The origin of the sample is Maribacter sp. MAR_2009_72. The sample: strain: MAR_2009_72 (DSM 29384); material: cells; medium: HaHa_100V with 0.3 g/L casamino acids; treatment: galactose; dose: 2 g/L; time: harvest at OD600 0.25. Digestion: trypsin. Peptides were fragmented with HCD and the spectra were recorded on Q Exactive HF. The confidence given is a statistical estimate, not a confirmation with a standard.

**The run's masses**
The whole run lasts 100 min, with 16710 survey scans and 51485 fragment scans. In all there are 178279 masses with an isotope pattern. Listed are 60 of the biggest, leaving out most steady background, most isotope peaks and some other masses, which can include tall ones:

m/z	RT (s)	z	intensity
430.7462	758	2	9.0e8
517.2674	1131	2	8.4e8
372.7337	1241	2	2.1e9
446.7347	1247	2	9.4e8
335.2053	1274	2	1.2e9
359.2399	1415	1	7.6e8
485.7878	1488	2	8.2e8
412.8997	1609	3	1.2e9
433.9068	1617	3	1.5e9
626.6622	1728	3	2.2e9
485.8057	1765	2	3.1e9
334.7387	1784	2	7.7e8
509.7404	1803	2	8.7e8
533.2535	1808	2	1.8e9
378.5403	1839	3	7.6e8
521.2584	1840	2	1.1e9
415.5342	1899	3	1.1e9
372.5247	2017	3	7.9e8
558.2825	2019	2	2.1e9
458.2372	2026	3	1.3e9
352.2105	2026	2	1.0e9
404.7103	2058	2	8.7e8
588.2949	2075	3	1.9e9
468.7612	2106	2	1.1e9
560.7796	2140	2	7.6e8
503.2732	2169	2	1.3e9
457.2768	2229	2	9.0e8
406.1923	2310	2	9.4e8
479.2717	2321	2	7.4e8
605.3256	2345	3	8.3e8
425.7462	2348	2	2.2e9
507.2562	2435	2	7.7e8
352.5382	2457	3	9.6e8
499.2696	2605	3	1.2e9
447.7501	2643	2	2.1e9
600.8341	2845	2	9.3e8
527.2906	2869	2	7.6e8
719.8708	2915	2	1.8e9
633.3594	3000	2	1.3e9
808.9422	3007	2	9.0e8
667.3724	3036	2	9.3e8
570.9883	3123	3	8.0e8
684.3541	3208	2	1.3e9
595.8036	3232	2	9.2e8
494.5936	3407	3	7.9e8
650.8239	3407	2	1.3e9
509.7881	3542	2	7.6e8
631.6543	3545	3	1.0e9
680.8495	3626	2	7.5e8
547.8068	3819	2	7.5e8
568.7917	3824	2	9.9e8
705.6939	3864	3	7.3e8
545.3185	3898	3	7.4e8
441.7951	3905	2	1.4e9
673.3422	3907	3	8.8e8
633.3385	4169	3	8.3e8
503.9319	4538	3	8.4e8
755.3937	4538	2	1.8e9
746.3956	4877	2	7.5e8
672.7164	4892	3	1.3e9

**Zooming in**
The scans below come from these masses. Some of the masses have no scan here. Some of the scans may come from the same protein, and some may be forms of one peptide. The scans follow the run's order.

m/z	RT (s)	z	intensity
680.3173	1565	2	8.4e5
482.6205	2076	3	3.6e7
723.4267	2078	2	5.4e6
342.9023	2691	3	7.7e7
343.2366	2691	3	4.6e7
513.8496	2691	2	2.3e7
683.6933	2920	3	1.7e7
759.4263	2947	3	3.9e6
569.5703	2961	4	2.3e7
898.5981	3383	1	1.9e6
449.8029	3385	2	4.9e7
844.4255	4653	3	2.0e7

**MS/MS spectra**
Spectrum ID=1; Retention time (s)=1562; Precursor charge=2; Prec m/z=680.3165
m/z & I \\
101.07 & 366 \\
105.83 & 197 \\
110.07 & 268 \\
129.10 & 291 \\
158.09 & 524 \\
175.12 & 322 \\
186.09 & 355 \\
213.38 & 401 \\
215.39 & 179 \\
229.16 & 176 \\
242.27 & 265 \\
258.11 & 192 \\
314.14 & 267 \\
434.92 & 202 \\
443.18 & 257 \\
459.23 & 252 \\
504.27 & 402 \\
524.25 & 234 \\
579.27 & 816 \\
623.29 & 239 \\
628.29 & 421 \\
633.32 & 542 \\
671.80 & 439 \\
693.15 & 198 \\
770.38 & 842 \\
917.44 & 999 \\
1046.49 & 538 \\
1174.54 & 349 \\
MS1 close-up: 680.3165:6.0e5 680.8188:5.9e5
Sequences that fit: none found

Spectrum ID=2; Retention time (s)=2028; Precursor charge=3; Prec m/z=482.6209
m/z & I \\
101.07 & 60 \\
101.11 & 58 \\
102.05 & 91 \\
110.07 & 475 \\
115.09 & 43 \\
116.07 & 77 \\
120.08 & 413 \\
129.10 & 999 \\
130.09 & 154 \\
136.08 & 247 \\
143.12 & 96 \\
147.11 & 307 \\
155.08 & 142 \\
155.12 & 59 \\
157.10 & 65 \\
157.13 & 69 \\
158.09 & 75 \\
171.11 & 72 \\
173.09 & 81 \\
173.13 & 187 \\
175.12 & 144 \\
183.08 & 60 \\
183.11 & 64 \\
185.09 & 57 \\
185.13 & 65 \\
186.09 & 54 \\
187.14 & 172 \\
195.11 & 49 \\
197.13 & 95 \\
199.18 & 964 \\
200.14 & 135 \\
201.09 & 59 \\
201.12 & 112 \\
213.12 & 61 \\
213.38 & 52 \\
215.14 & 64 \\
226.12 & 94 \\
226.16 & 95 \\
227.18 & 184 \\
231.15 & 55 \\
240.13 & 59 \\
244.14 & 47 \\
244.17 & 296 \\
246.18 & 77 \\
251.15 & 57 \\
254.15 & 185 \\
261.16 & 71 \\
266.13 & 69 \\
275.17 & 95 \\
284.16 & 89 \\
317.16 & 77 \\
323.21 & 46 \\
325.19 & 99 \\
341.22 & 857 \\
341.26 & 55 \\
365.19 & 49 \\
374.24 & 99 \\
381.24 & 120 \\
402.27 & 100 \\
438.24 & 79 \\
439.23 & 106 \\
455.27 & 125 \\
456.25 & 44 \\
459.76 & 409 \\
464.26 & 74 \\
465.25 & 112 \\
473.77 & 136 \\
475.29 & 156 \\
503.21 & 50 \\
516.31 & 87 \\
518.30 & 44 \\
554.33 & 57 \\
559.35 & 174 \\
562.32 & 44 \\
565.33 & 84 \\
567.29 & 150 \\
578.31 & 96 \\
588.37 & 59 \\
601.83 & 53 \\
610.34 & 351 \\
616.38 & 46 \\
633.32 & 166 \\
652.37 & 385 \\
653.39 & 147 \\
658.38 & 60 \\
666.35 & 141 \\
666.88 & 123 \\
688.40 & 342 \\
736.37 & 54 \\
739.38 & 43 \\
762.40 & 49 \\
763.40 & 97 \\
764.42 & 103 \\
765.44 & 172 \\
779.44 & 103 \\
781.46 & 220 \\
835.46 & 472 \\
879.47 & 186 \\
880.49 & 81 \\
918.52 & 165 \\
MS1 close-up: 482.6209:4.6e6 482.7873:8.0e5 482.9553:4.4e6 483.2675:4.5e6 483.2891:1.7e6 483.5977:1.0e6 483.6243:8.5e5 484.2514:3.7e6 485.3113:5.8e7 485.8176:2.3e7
Sequences that fit:
#1 LLSTIHQVVNPPK | high, 99%
Protein: 2-oxoglutarate-dependent ethylene/succinate-forming enzyme (SAMN05192545_1250, A0ABY0UAT3, Maribacter dokdonensis)
Explained peaks: 129.10 is y1-18 | 199.18 is a2 | 341.22 is y3 | 110.07 is imm(H) | 459.76 is y8^2 | 610.34 is y11^2 | 147.11 is y1 | 244.17 is y2 | 781.46 is y7 | 227.18 is b2 | 918.52 is y8 | 130.09 is y1-17 | 653.39 is y6 | 455.27 is y4 | 666.88 is y12^2 | 439.23 is int(STIH) | 226.16 is y2-18 | 516.31 is y9^2 | 438.24 is y4-17 | 464.26 is int(HQVV) | 171.11 is y3^2 | 101.07 is imm(Q) | 101.11 is imm(K) | 554.33 is y5 | 601.83 is y11-17^2 | 365.19 is int(HQV) | 323.21 is y3-18
Another precursor seems to contribute: FMHSPQEITVGAK (3+, m/z 482.24): 275.17 is y3 | 374.24 is y4 | 475.29 is y5 | 503.21 is b4 | 588.37 is y6

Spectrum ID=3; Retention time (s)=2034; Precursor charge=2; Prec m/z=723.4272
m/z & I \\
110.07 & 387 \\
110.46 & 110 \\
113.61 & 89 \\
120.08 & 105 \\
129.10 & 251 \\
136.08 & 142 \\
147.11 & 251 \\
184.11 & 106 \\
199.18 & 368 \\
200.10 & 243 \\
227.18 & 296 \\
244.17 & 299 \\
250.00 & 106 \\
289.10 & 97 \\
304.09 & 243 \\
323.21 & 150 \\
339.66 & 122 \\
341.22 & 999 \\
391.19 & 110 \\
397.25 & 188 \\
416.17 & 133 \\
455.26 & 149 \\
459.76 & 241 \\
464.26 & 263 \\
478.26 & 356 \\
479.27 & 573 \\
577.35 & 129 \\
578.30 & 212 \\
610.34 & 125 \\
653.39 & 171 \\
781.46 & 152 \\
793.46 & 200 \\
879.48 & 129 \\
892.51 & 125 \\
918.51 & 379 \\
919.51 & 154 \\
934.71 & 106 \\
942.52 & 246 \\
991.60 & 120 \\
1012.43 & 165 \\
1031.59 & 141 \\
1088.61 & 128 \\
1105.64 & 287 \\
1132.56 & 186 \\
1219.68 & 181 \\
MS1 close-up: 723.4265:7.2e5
Same neutral mass as scan 2, in a different charge state and at about the same time. Recurring here: that scan's y2, y3, y4, y6, y7, y8, y8^2 and y11^2.
Sequences that fit:
#1 LLSTIHQVVNPPK | high, 99%
Protein: 2-oxoglutarate-dependent ethylene/succinate-forming enzyme (SAMN05192545_1250, A0ABY0UAT3, Maribacter dokdonensis)
Explained peaks: 341.22 is y3 | 110.07 is imm(H) | 918.51 is y8 | 199.18 is a2 | 244.17 is y2 | 227.18 is b2 | 1105.64 is b10 | 464.26 is int(HQVV) | 147.11 is y1 | 129.10 is y1-18 | 459.76 is y8^2 | 793.46 is b7 | 397.25 is b4-18 | 1219.68 is y11 | 653.39 is y6 | 781.46 is y7 | 323.21 is y3-18 | 455.26 is y4 | 1031.59 is y9 | 1088.61 is b10-17 | 892.51 is b8 | 610.34 is y11^2 | 991.60 is b9

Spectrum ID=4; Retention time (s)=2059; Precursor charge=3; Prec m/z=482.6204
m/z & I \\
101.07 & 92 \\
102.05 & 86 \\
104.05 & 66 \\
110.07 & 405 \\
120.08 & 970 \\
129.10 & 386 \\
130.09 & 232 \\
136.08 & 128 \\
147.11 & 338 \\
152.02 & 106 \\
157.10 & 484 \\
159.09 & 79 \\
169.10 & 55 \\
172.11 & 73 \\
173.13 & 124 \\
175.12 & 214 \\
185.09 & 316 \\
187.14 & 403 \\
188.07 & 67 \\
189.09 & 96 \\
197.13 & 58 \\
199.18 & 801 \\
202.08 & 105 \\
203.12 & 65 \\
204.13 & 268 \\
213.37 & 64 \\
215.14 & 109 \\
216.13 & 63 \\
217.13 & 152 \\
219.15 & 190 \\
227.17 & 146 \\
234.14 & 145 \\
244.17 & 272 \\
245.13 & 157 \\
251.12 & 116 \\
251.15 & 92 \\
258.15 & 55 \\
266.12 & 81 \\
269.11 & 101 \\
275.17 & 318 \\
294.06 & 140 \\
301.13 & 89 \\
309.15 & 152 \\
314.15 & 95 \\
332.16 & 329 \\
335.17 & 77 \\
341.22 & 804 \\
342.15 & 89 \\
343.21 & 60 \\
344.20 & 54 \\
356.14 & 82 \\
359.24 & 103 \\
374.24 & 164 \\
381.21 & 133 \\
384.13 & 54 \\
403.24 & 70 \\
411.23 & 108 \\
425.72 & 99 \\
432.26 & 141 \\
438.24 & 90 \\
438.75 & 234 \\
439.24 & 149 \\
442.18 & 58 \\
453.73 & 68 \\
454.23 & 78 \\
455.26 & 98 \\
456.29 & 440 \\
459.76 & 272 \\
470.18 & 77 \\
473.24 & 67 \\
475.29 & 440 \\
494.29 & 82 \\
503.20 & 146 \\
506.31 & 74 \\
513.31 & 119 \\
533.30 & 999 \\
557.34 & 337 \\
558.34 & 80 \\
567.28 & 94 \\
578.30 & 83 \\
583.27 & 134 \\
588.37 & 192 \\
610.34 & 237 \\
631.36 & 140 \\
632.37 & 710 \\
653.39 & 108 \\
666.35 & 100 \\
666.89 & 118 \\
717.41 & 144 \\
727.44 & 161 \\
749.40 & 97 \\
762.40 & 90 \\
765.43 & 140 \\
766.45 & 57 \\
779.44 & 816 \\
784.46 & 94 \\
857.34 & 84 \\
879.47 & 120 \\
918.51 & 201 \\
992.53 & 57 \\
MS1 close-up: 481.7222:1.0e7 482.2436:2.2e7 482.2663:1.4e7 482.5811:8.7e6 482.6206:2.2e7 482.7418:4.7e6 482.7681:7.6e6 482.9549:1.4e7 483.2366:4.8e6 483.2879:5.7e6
Same neutral mass as scan 3, in a different charge state and at about the same time. Shared peaks include that scan's y1, y2, y3, y4, y6, y8, y8^2 and y11^2.
Sequences that fit:
#1 LLSTIHQVVNPPK | high, 99%
Protein: 2-oxoglutarate-dependent ethylene/succinate-forming enzyme (SAMN05192545_1250, A0ABY0UAT3, Maribacter dokdonensis)
Explained peaks: 341.22 is y3 | 199.18 is a2 | 110.07 is imm(H) | 129.10 is y1-18 | 147.11 is y1 | 459.76 is y8^2 | 244.17 is y2 | 610.34 is y11^2 | 130.09 is y1-17 | 918.51 is y8 | 227.17 is b2 | 666.89 is y12^2 | 653.39 is y6 | 455.26 is y4 | 101.07 is imm(Q) | 438.24 is y4-17
Another precursor seems to contribute: FMHSPQEITVGAK (3+, m/z 482.24): 275.17 is y3 | 374.24 is y4 | 475.29 is y5 | 503.20 is b4 | 588.37 is y6 | 717.41 is y7

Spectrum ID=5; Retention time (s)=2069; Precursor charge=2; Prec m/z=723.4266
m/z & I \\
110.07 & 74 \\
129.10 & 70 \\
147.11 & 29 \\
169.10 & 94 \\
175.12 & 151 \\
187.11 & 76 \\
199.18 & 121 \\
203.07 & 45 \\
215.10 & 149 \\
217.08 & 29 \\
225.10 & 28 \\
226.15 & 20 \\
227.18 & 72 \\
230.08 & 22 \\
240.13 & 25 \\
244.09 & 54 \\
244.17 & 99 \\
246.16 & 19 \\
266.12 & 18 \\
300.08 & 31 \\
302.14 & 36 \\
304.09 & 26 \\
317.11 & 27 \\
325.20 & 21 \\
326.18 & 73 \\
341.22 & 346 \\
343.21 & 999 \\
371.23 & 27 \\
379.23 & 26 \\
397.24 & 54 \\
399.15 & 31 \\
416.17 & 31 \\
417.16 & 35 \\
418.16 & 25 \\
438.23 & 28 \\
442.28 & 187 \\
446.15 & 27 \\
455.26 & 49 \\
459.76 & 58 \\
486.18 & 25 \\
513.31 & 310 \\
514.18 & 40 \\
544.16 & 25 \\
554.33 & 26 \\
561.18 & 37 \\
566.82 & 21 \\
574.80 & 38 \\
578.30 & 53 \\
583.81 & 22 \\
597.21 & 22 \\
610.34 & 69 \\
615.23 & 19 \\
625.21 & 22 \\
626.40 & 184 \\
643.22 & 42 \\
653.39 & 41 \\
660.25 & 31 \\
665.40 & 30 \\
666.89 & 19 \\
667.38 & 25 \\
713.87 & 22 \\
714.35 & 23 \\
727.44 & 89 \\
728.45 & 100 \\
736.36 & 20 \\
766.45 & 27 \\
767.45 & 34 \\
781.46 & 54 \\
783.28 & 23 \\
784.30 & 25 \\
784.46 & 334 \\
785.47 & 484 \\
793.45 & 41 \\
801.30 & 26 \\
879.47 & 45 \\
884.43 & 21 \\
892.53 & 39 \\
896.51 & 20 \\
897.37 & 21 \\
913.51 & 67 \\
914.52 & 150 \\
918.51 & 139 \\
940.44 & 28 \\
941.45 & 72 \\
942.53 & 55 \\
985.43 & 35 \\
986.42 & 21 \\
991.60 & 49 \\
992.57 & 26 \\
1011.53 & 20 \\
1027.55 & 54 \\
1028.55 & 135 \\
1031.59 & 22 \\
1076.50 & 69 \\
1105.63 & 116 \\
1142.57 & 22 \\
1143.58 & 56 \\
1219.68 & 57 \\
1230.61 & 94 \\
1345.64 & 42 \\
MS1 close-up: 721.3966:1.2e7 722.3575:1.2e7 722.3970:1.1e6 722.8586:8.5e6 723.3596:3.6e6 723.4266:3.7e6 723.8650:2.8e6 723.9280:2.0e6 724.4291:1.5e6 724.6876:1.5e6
Same neutral mass as scan 4, in a different charge state and at about the same time. Recurring here: scan 4's y2, y3, y4, y6, y8, y8^2, y11^2 and y12^2.
Sequences that fit:
#1 LLSTIHQVVNPPK | high, 99%
Protein: 2-oxoglutarate-dependent ethylene/succinate-forming enzyme (SAMN05192545_1250, A0ABY0UAT3, Maribacter dokdonensis)
Explained peaks: 341.22 is y3 | 918.51 is y8 | 199.18 is a2 | 1105.63 is b10 | 244.17 is y2 | 110.07 is imm(H) | 227.18 is b2 | 129.10 is y1-18 | 610.34 is y11^2 | 459.76 is y8^2 | 1219.68 is y11 | 781.46 is y7 | 397.24 is b4-18 | 455.26 is y4 | 991.60 is b9 | 793.45 is b7 | 653.39 is y6 | 892.53 is b8 | 665.40 is b6 | 147.11 is y1 | 438.23 is y4-17 | 554.33 is y5 | 1031.59 is y9 | 566.82 is y10^2 | 226.15 is y2-18 | 666.89 is y12^2
Another precursor seems to contribute: VDSDNEGTIAVPAR (2+, m/z 722.36): 175.12 is y1 | 215.10 is b2 | 246.16 is y2 | 302.14 is b3 | 343.21 is y3 | 417.16 is b4 | 442.28 is y4 | 513.31 is y5 | 626.40 is y6 | 660.25 is b6 | 727.44 is y7 | 784.46 is y8 | 913.51 is y9 | 1027.55 is y10

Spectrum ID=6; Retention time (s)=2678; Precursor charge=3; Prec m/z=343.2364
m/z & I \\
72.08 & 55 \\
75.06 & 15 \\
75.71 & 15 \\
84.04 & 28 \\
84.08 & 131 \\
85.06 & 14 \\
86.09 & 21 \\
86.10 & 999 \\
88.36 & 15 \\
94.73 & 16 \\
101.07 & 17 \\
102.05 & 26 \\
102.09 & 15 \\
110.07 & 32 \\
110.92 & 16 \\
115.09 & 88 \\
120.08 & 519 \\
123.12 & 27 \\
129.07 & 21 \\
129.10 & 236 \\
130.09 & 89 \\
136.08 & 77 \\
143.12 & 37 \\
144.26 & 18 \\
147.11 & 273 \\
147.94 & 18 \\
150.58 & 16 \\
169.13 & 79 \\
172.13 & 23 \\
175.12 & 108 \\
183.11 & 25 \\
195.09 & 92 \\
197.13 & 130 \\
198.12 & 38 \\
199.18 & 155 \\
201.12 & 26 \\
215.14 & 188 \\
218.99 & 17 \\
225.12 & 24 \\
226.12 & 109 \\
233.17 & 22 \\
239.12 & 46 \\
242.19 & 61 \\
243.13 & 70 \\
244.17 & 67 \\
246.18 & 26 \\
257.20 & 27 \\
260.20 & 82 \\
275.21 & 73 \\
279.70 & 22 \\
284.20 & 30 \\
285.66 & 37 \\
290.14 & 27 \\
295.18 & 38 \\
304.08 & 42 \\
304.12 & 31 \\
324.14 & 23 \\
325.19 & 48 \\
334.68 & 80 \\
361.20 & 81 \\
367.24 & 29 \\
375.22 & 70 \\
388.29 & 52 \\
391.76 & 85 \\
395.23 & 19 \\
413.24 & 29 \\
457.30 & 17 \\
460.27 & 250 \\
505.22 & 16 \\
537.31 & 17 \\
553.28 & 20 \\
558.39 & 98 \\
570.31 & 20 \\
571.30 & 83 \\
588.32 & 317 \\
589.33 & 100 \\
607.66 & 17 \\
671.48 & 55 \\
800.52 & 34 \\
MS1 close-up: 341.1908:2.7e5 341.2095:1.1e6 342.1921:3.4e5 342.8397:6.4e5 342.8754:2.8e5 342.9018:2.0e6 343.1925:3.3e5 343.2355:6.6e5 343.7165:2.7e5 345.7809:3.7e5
Sequences that fit:
#1 LIELGLIKK picked at isotope +1 | high, 99%
Protein: 2-oxoglutarate-dependent ethylene/succinate-forming enzyme (SAMN05192545_1250, A0ABY0UAT3, Maribacter dokdonensis)
Explained peaks: 86.10 is imm(L/I) | 147.11 is y1 | 129.10 is y1-18 | 199.18 is a2 | 84.08 is imm(K-17) | 558.39 is y5 | 130.09 is y1-17 | 391.76 is y7-18^2 | 275.21 is y2 | 671.48 is y6 | 388.29 is y3 | 800.52 is y7 | 284.20 is int(LGL) | 413.24 is int(IELG) | 84.04 is imm(E-18) | 257.20 is y2-18 | 102.05 is imm(E) | 279.70 is y5^2 | 457.30 is y8^2

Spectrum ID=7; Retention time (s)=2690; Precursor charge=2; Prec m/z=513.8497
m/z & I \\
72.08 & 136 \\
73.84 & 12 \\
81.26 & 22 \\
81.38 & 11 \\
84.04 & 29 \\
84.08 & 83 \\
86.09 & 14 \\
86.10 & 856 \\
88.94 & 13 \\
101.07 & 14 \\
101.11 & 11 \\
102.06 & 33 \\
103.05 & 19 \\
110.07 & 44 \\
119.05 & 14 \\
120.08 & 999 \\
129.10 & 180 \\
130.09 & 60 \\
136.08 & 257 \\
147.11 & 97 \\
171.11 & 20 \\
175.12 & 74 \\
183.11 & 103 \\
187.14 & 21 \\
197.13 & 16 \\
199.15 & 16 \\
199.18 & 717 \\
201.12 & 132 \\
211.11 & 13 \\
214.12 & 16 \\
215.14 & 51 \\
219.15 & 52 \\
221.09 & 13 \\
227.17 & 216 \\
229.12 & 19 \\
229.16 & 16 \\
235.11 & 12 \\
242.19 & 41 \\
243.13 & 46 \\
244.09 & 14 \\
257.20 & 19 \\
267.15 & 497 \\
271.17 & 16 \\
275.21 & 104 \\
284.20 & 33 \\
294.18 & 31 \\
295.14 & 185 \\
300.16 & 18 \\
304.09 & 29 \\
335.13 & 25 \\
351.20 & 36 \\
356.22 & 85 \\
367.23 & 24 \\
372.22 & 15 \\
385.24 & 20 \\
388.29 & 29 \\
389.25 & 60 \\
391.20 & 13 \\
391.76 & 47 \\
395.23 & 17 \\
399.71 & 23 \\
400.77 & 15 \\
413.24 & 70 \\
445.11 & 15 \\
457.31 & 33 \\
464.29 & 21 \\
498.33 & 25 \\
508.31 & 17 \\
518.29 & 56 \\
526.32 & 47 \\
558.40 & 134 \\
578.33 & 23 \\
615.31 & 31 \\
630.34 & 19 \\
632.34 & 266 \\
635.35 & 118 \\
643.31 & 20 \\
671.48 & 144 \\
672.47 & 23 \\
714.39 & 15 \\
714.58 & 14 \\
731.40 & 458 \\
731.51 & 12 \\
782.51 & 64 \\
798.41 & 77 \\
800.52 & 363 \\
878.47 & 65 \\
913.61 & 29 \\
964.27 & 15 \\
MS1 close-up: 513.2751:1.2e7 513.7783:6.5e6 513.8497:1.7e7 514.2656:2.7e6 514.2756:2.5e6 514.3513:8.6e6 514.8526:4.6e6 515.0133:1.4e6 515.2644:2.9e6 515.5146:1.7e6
Sequences that fit:
#1 LIELGLIKK | high, 99%
Protein: 2-oxoglutarate-dependent ethylene/succinate-forming enzyme (SAMN05192545_1250, A0ABY0UAT3, Maribacter dokdonensis)
Explained peaks: 86.10 is imm(L/I) | 199.18 is a2 | 800.52 is y7 | 227.17 is b2 | 129.10 is y1-18 | 671.48 is y6 | 558.40 is y5 | 275.21 is y2 | 147.11 is y1 | 356.22 is b3 | 84.08 is imm(K-17) | 413.24 is int(IELG) | 782.51 is y7-18 | 130.09 is y1-17 | 391.76 is y7-18^2 | 526.32 is b5 | 102.06 is imm(E) | 284.20 is int(LGL) | 457.31 is y8^2 | 913.61 is y8 | 388.29 is y3 | 84.04 is imm(E-18) | 498.33 is a5 | 257.20 is y2-18 | 300.16 is int(ELG) | 508.31 is b5-18 | 400.77 is y7^2 | 101.11 is imm(K)
Another precursor seems to contribute: FFVNETIR (2+, m/z 513.27): 175.12 is y1 | 295.14 is b2 | 389.25 is y3 | 518.29 is y4 | 632.34 is y5 | 731.40 is y6 | 878.47 is y7

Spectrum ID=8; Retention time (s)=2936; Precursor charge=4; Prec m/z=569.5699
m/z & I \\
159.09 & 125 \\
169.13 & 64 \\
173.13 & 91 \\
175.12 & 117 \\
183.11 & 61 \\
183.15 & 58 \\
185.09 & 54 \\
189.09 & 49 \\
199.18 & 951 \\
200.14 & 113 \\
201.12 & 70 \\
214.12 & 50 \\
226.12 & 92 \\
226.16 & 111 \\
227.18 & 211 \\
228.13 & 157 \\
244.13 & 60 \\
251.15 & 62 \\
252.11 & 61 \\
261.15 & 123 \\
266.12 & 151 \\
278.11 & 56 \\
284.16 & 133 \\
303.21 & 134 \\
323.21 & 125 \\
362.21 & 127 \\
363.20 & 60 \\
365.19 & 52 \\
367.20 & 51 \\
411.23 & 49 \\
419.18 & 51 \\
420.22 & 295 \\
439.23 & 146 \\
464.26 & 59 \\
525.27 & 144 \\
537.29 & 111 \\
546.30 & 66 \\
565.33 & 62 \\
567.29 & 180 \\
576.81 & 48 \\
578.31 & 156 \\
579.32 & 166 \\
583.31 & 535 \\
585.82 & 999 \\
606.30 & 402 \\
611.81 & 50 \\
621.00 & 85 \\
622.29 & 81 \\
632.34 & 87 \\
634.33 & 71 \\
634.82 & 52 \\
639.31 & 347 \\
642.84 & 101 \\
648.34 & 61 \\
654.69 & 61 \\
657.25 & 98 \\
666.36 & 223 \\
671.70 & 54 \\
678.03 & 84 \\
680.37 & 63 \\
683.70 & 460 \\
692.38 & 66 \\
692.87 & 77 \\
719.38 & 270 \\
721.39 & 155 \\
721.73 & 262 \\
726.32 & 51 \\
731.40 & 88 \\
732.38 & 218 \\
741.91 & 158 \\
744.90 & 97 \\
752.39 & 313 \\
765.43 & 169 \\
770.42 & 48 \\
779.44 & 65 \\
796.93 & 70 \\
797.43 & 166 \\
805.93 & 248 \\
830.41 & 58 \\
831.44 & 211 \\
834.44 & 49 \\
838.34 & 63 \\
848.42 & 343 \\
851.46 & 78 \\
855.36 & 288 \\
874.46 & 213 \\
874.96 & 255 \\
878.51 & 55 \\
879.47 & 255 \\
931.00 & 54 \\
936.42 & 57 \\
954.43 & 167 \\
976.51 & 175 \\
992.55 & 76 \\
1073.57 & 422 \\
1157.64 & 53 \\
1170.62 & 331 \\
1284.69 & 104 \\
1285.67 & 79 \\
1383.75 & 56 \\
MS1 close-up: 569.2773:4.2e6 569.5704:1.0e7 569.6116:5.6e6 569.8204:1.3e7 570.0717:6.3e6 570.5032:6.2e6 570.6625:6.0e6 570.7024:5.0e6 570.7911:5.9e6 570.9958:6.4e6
Compared with scan 2, the neutral mass is about 829.41 Da heavier. Recurring here: that scan's b2. Moved by the same mass, divided by the ion's charge: scan 2's y1 to 976.51 (y8 here), y2 to 1073.57 (y9 here), y3 to 1170.62 (y10 here), y3^2 to 585.82 (y10^2 here), y4 to 1284.69 (y11 here).
Sequences that fit:
#1 LLSTIHQVVNPPKELWGTSR | high, 99%
Protein: 2-oxoglutarate-dependent ethylene/succinate-forming enzyme (SAMN05192545_1250, A0ABY0UAT3, Maribacter dokdonensis)
Explained peaks: 585.82 is y10^2 | 199.18 is a2 | 583.31 is y15^3 | 683.70 is y18^3 | 1073.57 is y9 | 606.30 is y5 | 848.42 is y7 | 1170.62 is y10 | 420.22 is y4 | 719.38 is y6 | 721.73 is y19^3 isotope | 874.96 is y15^2 isotope | 805.93 is y14^2 | 874.46 is y15^2 | 227.18 is b2 | 976.51 is y8 | 797.43 is y14-17^2 | 741.91 is y13^2 | 228.13 is int(QV) | 721.39 is y19^3 | 266.12 is int(HQ) | 439.23 is int(STIH) | 159.09 is imm(W) | 323.21 is int(PPK) | 175.12 is y1 | 200.14 is int(QV-28) | 537.29 is y9^2 | 226.16 is int(PK) | 1284.69 is y11 | 642.84 is y11^2 | 173.13 is int(LS-28) | 621.00 is y16^3 | 634.33 is y11-17^2 | 796.93 is y14-18^2 | 201.12 is int(LS) | 692.38 is y12^2 | 565.33 is int(PPKEL) | 251.15 is int(IH) | 654.69 is y17^3 | 183.11 is int(LS-18) | 363.20 is y3 | 464.26 is int(HQVV) | 830.41 is y7-18 | 1383.75 is y12 | 931.00 is y16^2 | 365.19 is int(HQV) | 214.12 is int(VN) | 189.09 is int(ST) | 770.42 is b14-17^2 | 576.81 is y10-18^2

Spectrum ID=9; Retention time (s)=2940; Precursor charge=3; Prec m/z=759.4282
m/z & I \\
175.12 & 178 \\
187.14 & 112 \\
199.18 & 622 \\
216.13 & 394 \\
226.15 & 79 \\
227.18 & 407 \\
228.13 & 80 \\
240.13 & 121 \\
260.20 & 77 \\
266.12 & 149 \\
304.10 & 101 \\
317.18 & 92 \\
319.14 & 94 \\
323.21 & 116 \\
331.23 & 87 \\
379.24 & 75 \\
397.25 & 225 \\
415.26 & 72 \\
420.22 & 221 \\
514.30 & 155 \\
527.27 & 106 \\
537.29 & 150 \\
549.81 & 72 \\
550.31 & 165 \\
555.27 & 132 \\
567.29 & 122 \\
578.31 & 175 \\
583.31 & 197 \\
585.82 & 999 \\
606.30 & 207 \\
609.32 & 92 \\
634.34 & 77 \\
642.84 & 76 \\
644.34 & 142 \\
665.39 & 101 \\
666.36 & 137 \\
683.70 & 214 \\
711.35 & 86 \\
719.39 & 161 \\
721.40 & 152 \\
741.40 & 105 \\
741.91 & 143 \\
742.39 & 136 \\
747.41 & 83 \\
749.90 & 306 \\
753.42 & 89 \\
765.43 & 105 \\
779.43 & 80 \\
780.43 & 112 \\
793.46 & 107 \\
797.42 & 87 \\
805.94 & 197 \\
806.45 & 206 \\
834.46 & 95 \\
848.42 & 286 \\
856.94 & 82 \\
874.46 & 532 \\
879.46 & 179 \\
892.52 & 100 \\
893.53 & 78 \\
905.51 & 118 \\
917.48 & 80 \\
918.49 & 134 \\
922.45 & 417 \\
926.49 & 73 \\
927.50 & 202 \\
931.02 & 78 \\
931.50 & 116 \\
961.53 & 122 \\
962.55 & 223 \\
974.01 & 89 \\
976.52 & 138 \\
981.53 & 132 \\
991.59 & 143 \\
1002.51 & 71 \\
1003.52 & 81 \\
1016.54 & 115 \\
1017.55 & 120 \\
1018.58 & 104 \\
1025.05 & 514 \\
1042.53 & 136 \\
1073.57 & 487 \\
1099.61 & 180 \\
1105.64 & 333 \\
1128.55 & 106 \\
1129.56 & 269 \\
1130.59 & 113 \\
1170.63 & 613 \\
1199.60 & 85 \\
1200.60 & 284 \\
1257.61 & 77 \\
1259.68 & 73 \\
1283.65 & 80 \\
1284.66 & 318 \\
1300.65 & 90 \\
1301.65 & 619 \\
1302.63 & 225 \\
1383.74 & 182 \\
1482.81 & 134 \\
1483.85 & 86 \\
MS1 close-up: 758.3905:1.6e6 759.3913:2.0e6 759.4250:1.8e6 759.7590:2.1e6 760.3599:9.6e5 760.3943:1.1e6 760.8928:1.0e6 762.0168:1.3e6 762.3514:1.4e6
Sequences that fit:
#1 LLSTIHQVVNPPKELWGTSR picked at isotope +1 | high, 99%
Protein: 2-oxoglutarate-dependent ethylene/succinate-forming enzyme (SAMN05192545_1250, A0ABY0UAT3, Maribacter dokdonensis)
Explained peaks: 585.82 is y10^2 | 199.18 is a2 | 1170.63 is y10 | 874.46 is y15^2 | 1025.05 is y18^2 | 1073.57 is y9 | 227.18 is b2 | 1105.64 is b10 | 1284.66 is y11 | 848.42 is y7 | 397.25 is b4-18 | 420.22 is y4 | 683.70 is y18^3 | 606.30 is y5 | 805.94 is y14^2 | 1383.74 is y12 | 175.12 is y1 | 719.39 is y6 | 721.40 is y19^3 | 537.29 is y9^2 | 266.12 is int(HQ) | 991.59 is b9 | 741.91 is y13^2 | 976.52 is y8 | 1482.81 is y13 | 981.53 is y17^2 | 323.21 is int(PPK) | 1016.54 is y18-17^2 | 793.46 is b7 | 665.39 is b6 | 892.52 is b8 | 753.42 is p-17^3 | 797.42 is y14-17^2 | 228.13 is int(QV) | 226.15 is int(PK) | 931.02 is y16^2 | 642.84 is y11^2 | 415.26 is b4

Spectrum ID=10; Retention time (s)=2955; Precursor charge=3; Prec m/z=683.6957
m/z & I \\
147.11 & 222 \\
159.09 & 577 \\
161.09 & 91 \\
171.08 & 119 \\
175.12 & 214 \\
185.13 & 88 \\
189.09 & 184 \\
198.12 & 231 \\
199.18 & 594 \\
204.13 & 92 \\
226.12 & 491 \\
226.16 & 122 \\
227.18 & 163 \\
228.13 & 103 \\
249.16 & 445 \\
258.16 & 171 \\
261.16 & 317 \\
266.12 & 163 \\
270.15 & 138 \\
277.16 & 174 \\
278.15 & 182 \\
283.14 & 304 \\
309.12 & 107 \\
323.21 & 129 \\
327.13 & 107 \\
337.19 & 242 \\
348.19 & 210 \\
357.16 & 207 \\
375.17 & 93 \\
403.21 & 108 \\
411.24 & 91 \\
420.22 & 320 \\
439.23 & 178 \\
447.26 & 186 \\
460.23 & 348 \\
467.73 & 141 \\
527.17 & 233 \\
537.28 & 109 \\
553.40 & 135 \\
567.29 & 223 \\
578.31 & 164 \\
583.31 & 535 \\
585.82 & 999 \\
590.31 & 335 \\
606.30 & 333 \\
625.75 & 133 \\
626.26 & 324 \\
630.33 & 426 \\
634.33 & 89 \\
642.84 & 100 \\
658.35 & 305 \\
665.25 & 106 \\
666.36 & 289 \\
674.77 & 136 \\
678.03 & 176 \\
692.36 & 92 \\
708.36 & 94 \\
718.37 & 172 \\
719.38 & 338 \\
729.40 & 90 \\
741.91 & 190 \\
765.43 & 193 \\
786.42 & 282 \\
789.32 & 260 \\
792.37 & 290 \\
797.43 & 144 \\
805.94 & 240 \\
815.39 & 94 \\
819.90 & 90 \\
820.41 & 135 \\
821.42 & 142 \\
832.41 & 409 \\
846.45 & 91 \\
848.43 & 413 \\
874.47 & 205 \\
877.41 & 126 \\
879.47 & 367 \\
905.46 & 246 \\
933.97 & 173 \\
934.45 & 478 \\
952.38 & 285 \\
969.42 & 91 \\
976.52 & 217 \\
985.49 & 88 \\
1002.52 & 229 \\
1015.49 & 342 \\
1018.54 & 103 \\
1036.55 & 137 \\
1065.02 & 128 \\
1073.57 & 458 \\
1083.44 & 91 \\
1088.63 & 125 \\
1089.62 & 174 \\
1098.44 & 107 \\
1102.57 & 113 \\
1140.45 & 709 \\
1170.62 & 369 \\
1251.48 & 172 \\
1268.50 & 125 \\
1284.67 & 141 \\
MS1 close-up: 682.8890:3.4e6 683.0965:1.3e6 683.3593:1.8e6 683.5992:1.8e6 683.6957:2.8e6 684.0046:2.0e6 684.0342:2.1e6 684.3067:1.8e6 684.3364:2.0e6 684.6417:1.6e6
Relative to scan 8, the neutral mass is about 226.19 Da lighter. Shared peaks include scan 8's y10, y10^2, y11, y11^2, y13^2, y14^2, y15^2 and y15^3.
Sequences that fit:
#1 STIHQVVNPPKELWGTSR | high, 99%
Protein: 2-oxoglutarate-dependent ethylene/succinate-forming enzyme (SAMN05192545_1250, A0ABY0UAT3, Maribacter dokdonensis)
Explained peaks: 585.82 is y10^2 | 159.09 is imm(W) | 583.31 is y15^3 | 1073.57 is b10 | 848.43 is y7 | 1170.62 is y10 | 879.47 is b8 | 719.38 is y6 | 606.30 is y5 | 420.22 is y4 | 666.36 is b6 | 805.94 is y14^2 | 567.29 is b5 | 976.52 is b9 | 175.12 is y1 | 874.47 is y15^2 | 765.43 is b7 | 741.91 is y13^2 | 189.09 is b2 | 439.23 is b4 | 678.03 is p-17^3 | 797.43 is y14-17^2 | 1284.67 is y11 | 323.21 is int(PPK) | 171.08 is b2-18 | 642.84 is y11^2 | 161.09 is a2 | 411.24 is a4 | 634.33 is y11-17^2

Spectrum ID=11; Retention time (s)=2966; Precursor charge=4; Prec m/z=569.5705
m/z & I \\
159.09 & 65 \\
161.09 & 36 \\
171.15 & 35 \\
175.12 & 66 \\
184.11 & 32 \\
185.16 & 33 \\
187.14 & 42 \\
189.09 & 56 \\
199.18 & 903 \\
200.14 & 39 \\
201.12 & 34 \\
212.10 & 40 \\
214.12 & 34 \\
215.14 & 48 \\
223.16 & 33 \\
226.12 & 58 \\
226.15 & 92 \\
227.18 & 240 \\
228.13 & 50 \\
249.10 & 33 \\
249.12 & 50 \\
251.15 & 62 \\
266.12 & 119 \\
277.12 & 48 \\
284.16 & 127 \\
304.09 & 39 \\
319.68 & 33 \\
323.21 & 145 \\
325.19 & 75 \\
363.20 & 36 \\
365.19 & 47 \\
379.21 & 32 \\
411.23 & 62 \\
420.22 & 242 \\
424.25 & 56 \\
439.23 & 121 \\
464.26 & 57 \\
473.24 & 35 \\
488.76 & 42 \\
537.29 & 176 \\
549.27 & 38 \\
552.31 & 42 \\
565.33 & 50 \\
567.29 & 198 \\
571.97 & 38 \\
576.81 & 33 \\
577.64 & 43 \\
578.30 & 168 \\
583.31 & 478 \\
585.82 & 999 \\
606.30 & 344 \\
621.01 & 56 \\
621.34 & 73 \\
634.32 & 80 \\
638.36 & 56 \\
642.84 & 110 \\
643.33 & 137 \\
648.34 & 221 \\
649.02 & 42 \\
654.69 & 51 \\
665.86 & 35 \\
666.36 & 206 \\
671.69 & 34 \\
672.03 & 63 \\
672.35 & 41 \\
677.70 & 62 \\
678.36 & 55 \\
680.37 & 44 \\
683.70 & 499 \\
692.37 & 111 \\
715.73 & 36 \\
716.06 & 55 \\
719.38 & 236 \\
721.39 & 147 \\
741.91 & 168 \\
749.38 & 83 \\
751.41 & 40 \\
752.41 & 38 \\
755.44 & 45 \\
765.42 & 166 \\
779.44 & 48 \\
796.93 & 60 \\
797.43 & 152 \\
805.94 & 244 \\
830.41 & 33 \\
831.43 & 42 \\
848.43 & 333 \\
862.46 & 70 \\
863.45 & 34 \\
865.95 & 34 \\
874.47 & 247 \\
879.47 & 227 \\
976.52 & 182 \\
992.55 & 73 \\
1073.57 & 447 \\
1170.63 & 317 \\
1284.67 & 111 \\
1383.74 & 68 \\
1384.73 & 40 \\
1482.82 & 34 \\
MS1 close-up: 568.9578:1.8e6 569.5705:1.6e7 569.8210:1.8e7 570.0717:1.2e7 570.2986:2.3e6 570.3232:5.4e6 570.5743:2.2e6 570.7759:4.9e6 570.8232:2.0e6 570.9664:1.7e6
Same precursor as scan 8. Shared peaks include scan 8's y13^2, y14^2, y15^2, y15^3, y16^3, y17^3, y18^3 and y19^3.
Sequences that fit:
#1 LLSTIHQVVNPPKELWGTSR | high, 99%
Protein: 2-oxoglutarate-dependent ethylene/succinate-forming enzyme (SAMN05192545_1250, A0ABY0UAT3, Maribacter dokdonensis)
Explained peaks: 585.82 is y10^2 | 199.18 is a2 | 683.70 is y18^3 | 583.31 is y15^3 | 1073.57 is y9 | 606.30 is y5 | 848.43 is y7 | 1170.63 is y10 | 874.47 is y15^2 | 805.94 is y14^2 | 420.22 is y4 | 227.18 is b2 | 719.38 is y6 | 976.52 is y8 | 537.29 is y9^2 | 741.91 is y13^2 | 797.43 is y14-17^2 | 721.39 is y19^3 | 323.21 is int(PPK) | 439.23 is int(STIH) | 266.12 is int(HQ) | 692.37 is y12^2 | 1284.67 is y11 | 642.84 is y11^2 | 226.15 is int(PK) | 634.32 is y11-17^2 | 621.34 is y16^3 isotope | 1383.74 is y12 | 175.12 is y1 | 159.09 is imm(W) | 251.15 is int(IH) | 796.93 is y14-18^2 | 464.26 is int(HQVV) | 189.09 is int(ST) | 621.01 is y16^3 | 638.36 is b17^3 | 654.69 is y17^3 | 228.13 is int(QV) | 565.33 is int(PPKEL) | 215.14 is int(TI) | 365.19 is int(HQV) | 187.14 is int(TI-28) | 488.76 is y8^2 | 212.10 is int(NP) | 751.41 is int(PPKELW) | 200.14 is int(QV-28) | 363.20 is y3 | 161.09 is int(ST-28) | 201.12 is int(LS) | 214.12 is int(VN) | 865.95 is y15-17^2 | 1482.82 is y13 | 576.81 is y10-18^2 | 223.16 is int(IH-28) | 830.41 is y7-18 | 379.21 is int(IHQ) | 184.11 is int(NP-28)

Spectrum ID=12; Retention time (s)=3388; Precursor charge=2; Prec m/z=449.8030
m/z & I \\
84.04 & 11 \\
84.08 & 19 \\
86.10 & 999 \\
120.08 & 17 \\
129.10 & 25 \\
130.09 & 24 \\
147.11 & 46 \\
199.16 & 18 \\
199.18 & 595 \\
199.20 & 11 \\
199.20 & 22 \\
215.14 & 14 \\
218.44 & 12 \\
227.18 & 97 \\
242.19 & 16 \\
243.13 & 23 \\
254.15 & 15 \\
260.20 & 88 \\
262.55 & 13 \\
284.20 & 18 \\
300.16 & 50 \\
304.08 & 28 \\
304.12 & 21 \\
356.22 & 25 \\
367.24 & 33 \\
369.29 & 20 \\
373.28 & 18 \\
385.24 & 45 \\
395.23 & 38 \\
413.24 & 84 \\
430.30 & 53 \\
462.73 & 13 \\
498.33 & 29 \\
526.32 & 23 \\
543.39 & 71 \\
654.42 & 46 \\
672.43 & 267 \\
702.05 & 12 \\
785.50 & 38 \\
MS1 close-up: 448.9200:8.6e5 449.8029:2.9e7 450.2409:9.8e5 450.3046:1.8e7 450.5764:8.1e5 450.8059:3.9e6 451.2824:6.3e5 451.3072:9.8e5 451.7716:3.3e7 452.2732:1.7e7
Against scan 7, this peptide measures about 128.09 Da lighter. Shared peaks include scan 7's b2, b3, b5 and y1. Shifted by that mass: scan 7's y3 to 260.20 (y2 here), y5 to 430.30 (y4 here), y6 to 543.39 (y5 here), y7 to 672.43 (y6 here).
Sequences that fit:
#1 LIELGLIK | high, 99%
Protein: 2-oxoglutarate-dependent ethylene/succinate-forming enzyme (SAMN05192545_1250, A0ABY0UAT3, Maribacter dokdonensis)
Explained peaks: 86.10 is imm(L/I) | 199.18 is a2 | 672.43 is y6 | 227.18 is b2 | 260.20 is y2 | 413.24 is int(IELG) | 543.39 is y5 | 430.30 is y4 | 300.16 is int(ELG) | 654.42 is y6-18 | 147.11 is y1 | 498.33 is a5 | 129.10 is y1-18 | 356.22 is b3 | 130.09 is y1-17 | 526.32 is b5 | 243.13 is int(IE) | 84.08 is imm(K-17) | 284.20 is int(LGL) | 373.28 is y3 | 242.19 is y2-18 | 215.14 is int(IE-28) | 84.04 is imm(E-18)

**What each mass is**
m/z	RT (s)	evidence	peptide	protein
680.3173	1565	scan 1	unknown	-
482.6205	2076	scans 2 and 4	LLSTIHQVVNPPK	2-oxoglutarate-dependent ethylene/succinate-forming enzyme (A0ABY0UAT3)
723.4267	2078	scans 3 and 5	LLSTIHQVVNPPK	2-oxoglutarate-dependent ethylene/succinate-forming enzyme (A0ABY0UAT3)
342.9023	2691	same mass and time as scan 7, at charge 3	LIELGLIKK	2-oxoglutarate-dependent ethylene/succinate-forming enzyme (A0ABY0UAT3)
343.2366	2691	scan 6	LIELGLIKK picked at isotope +1	2-oxoglutarate-dependent ethylene/succinate-forming enzyme (A0ABY0UAT3)
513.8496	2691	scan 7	LIELGLIKK	2-oxoglutarate-dependent ethylene/succinate-forming enzyme (A0ABY0UAT3)
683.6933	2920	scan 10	STIHQVVNPPKELWGTSR	2-oxoglutarate-dependent ethylene/succinate-forming enzyme (A0ABY0UAT3)
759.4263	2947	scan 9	LLSTIHQVVNPPKELWGTSR picked at isotope +1	2-oxoglutarate-dependent ethylene/succinate-forming enzyme (A0ABY0UAT3)
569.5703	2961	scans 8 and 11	LLSTIHQVVNPPKELWGTSR	2-oxoglutarate-dependent ethylene/succinate-forming enzyme (A0ABY0UAT3)
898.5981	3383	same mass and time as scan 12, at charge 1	LIELGLIK	2-oxoglutarate-dependent ethylene/succinate-forming enzyme (A0ABY0UAT3)
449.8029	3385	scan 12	LIELGLIK	2-oxoglutarate-dependent ethylene/succinate-forming enzyme (A0ABY0UAT3)
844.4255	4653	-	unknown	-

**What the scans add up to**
- Scans 2, 3, 4, 5, 6, 7, 8, 9, 10, 11 and 12: 5 peptides of 2-oxoglutarate-dependent ethylene/succinate-forming enzyme (SAMN05192545_1250, A0ABY0UAT3, Maribacter dokdonensis). These scans cover residues 246-265 and 308-316 of its 316 residues.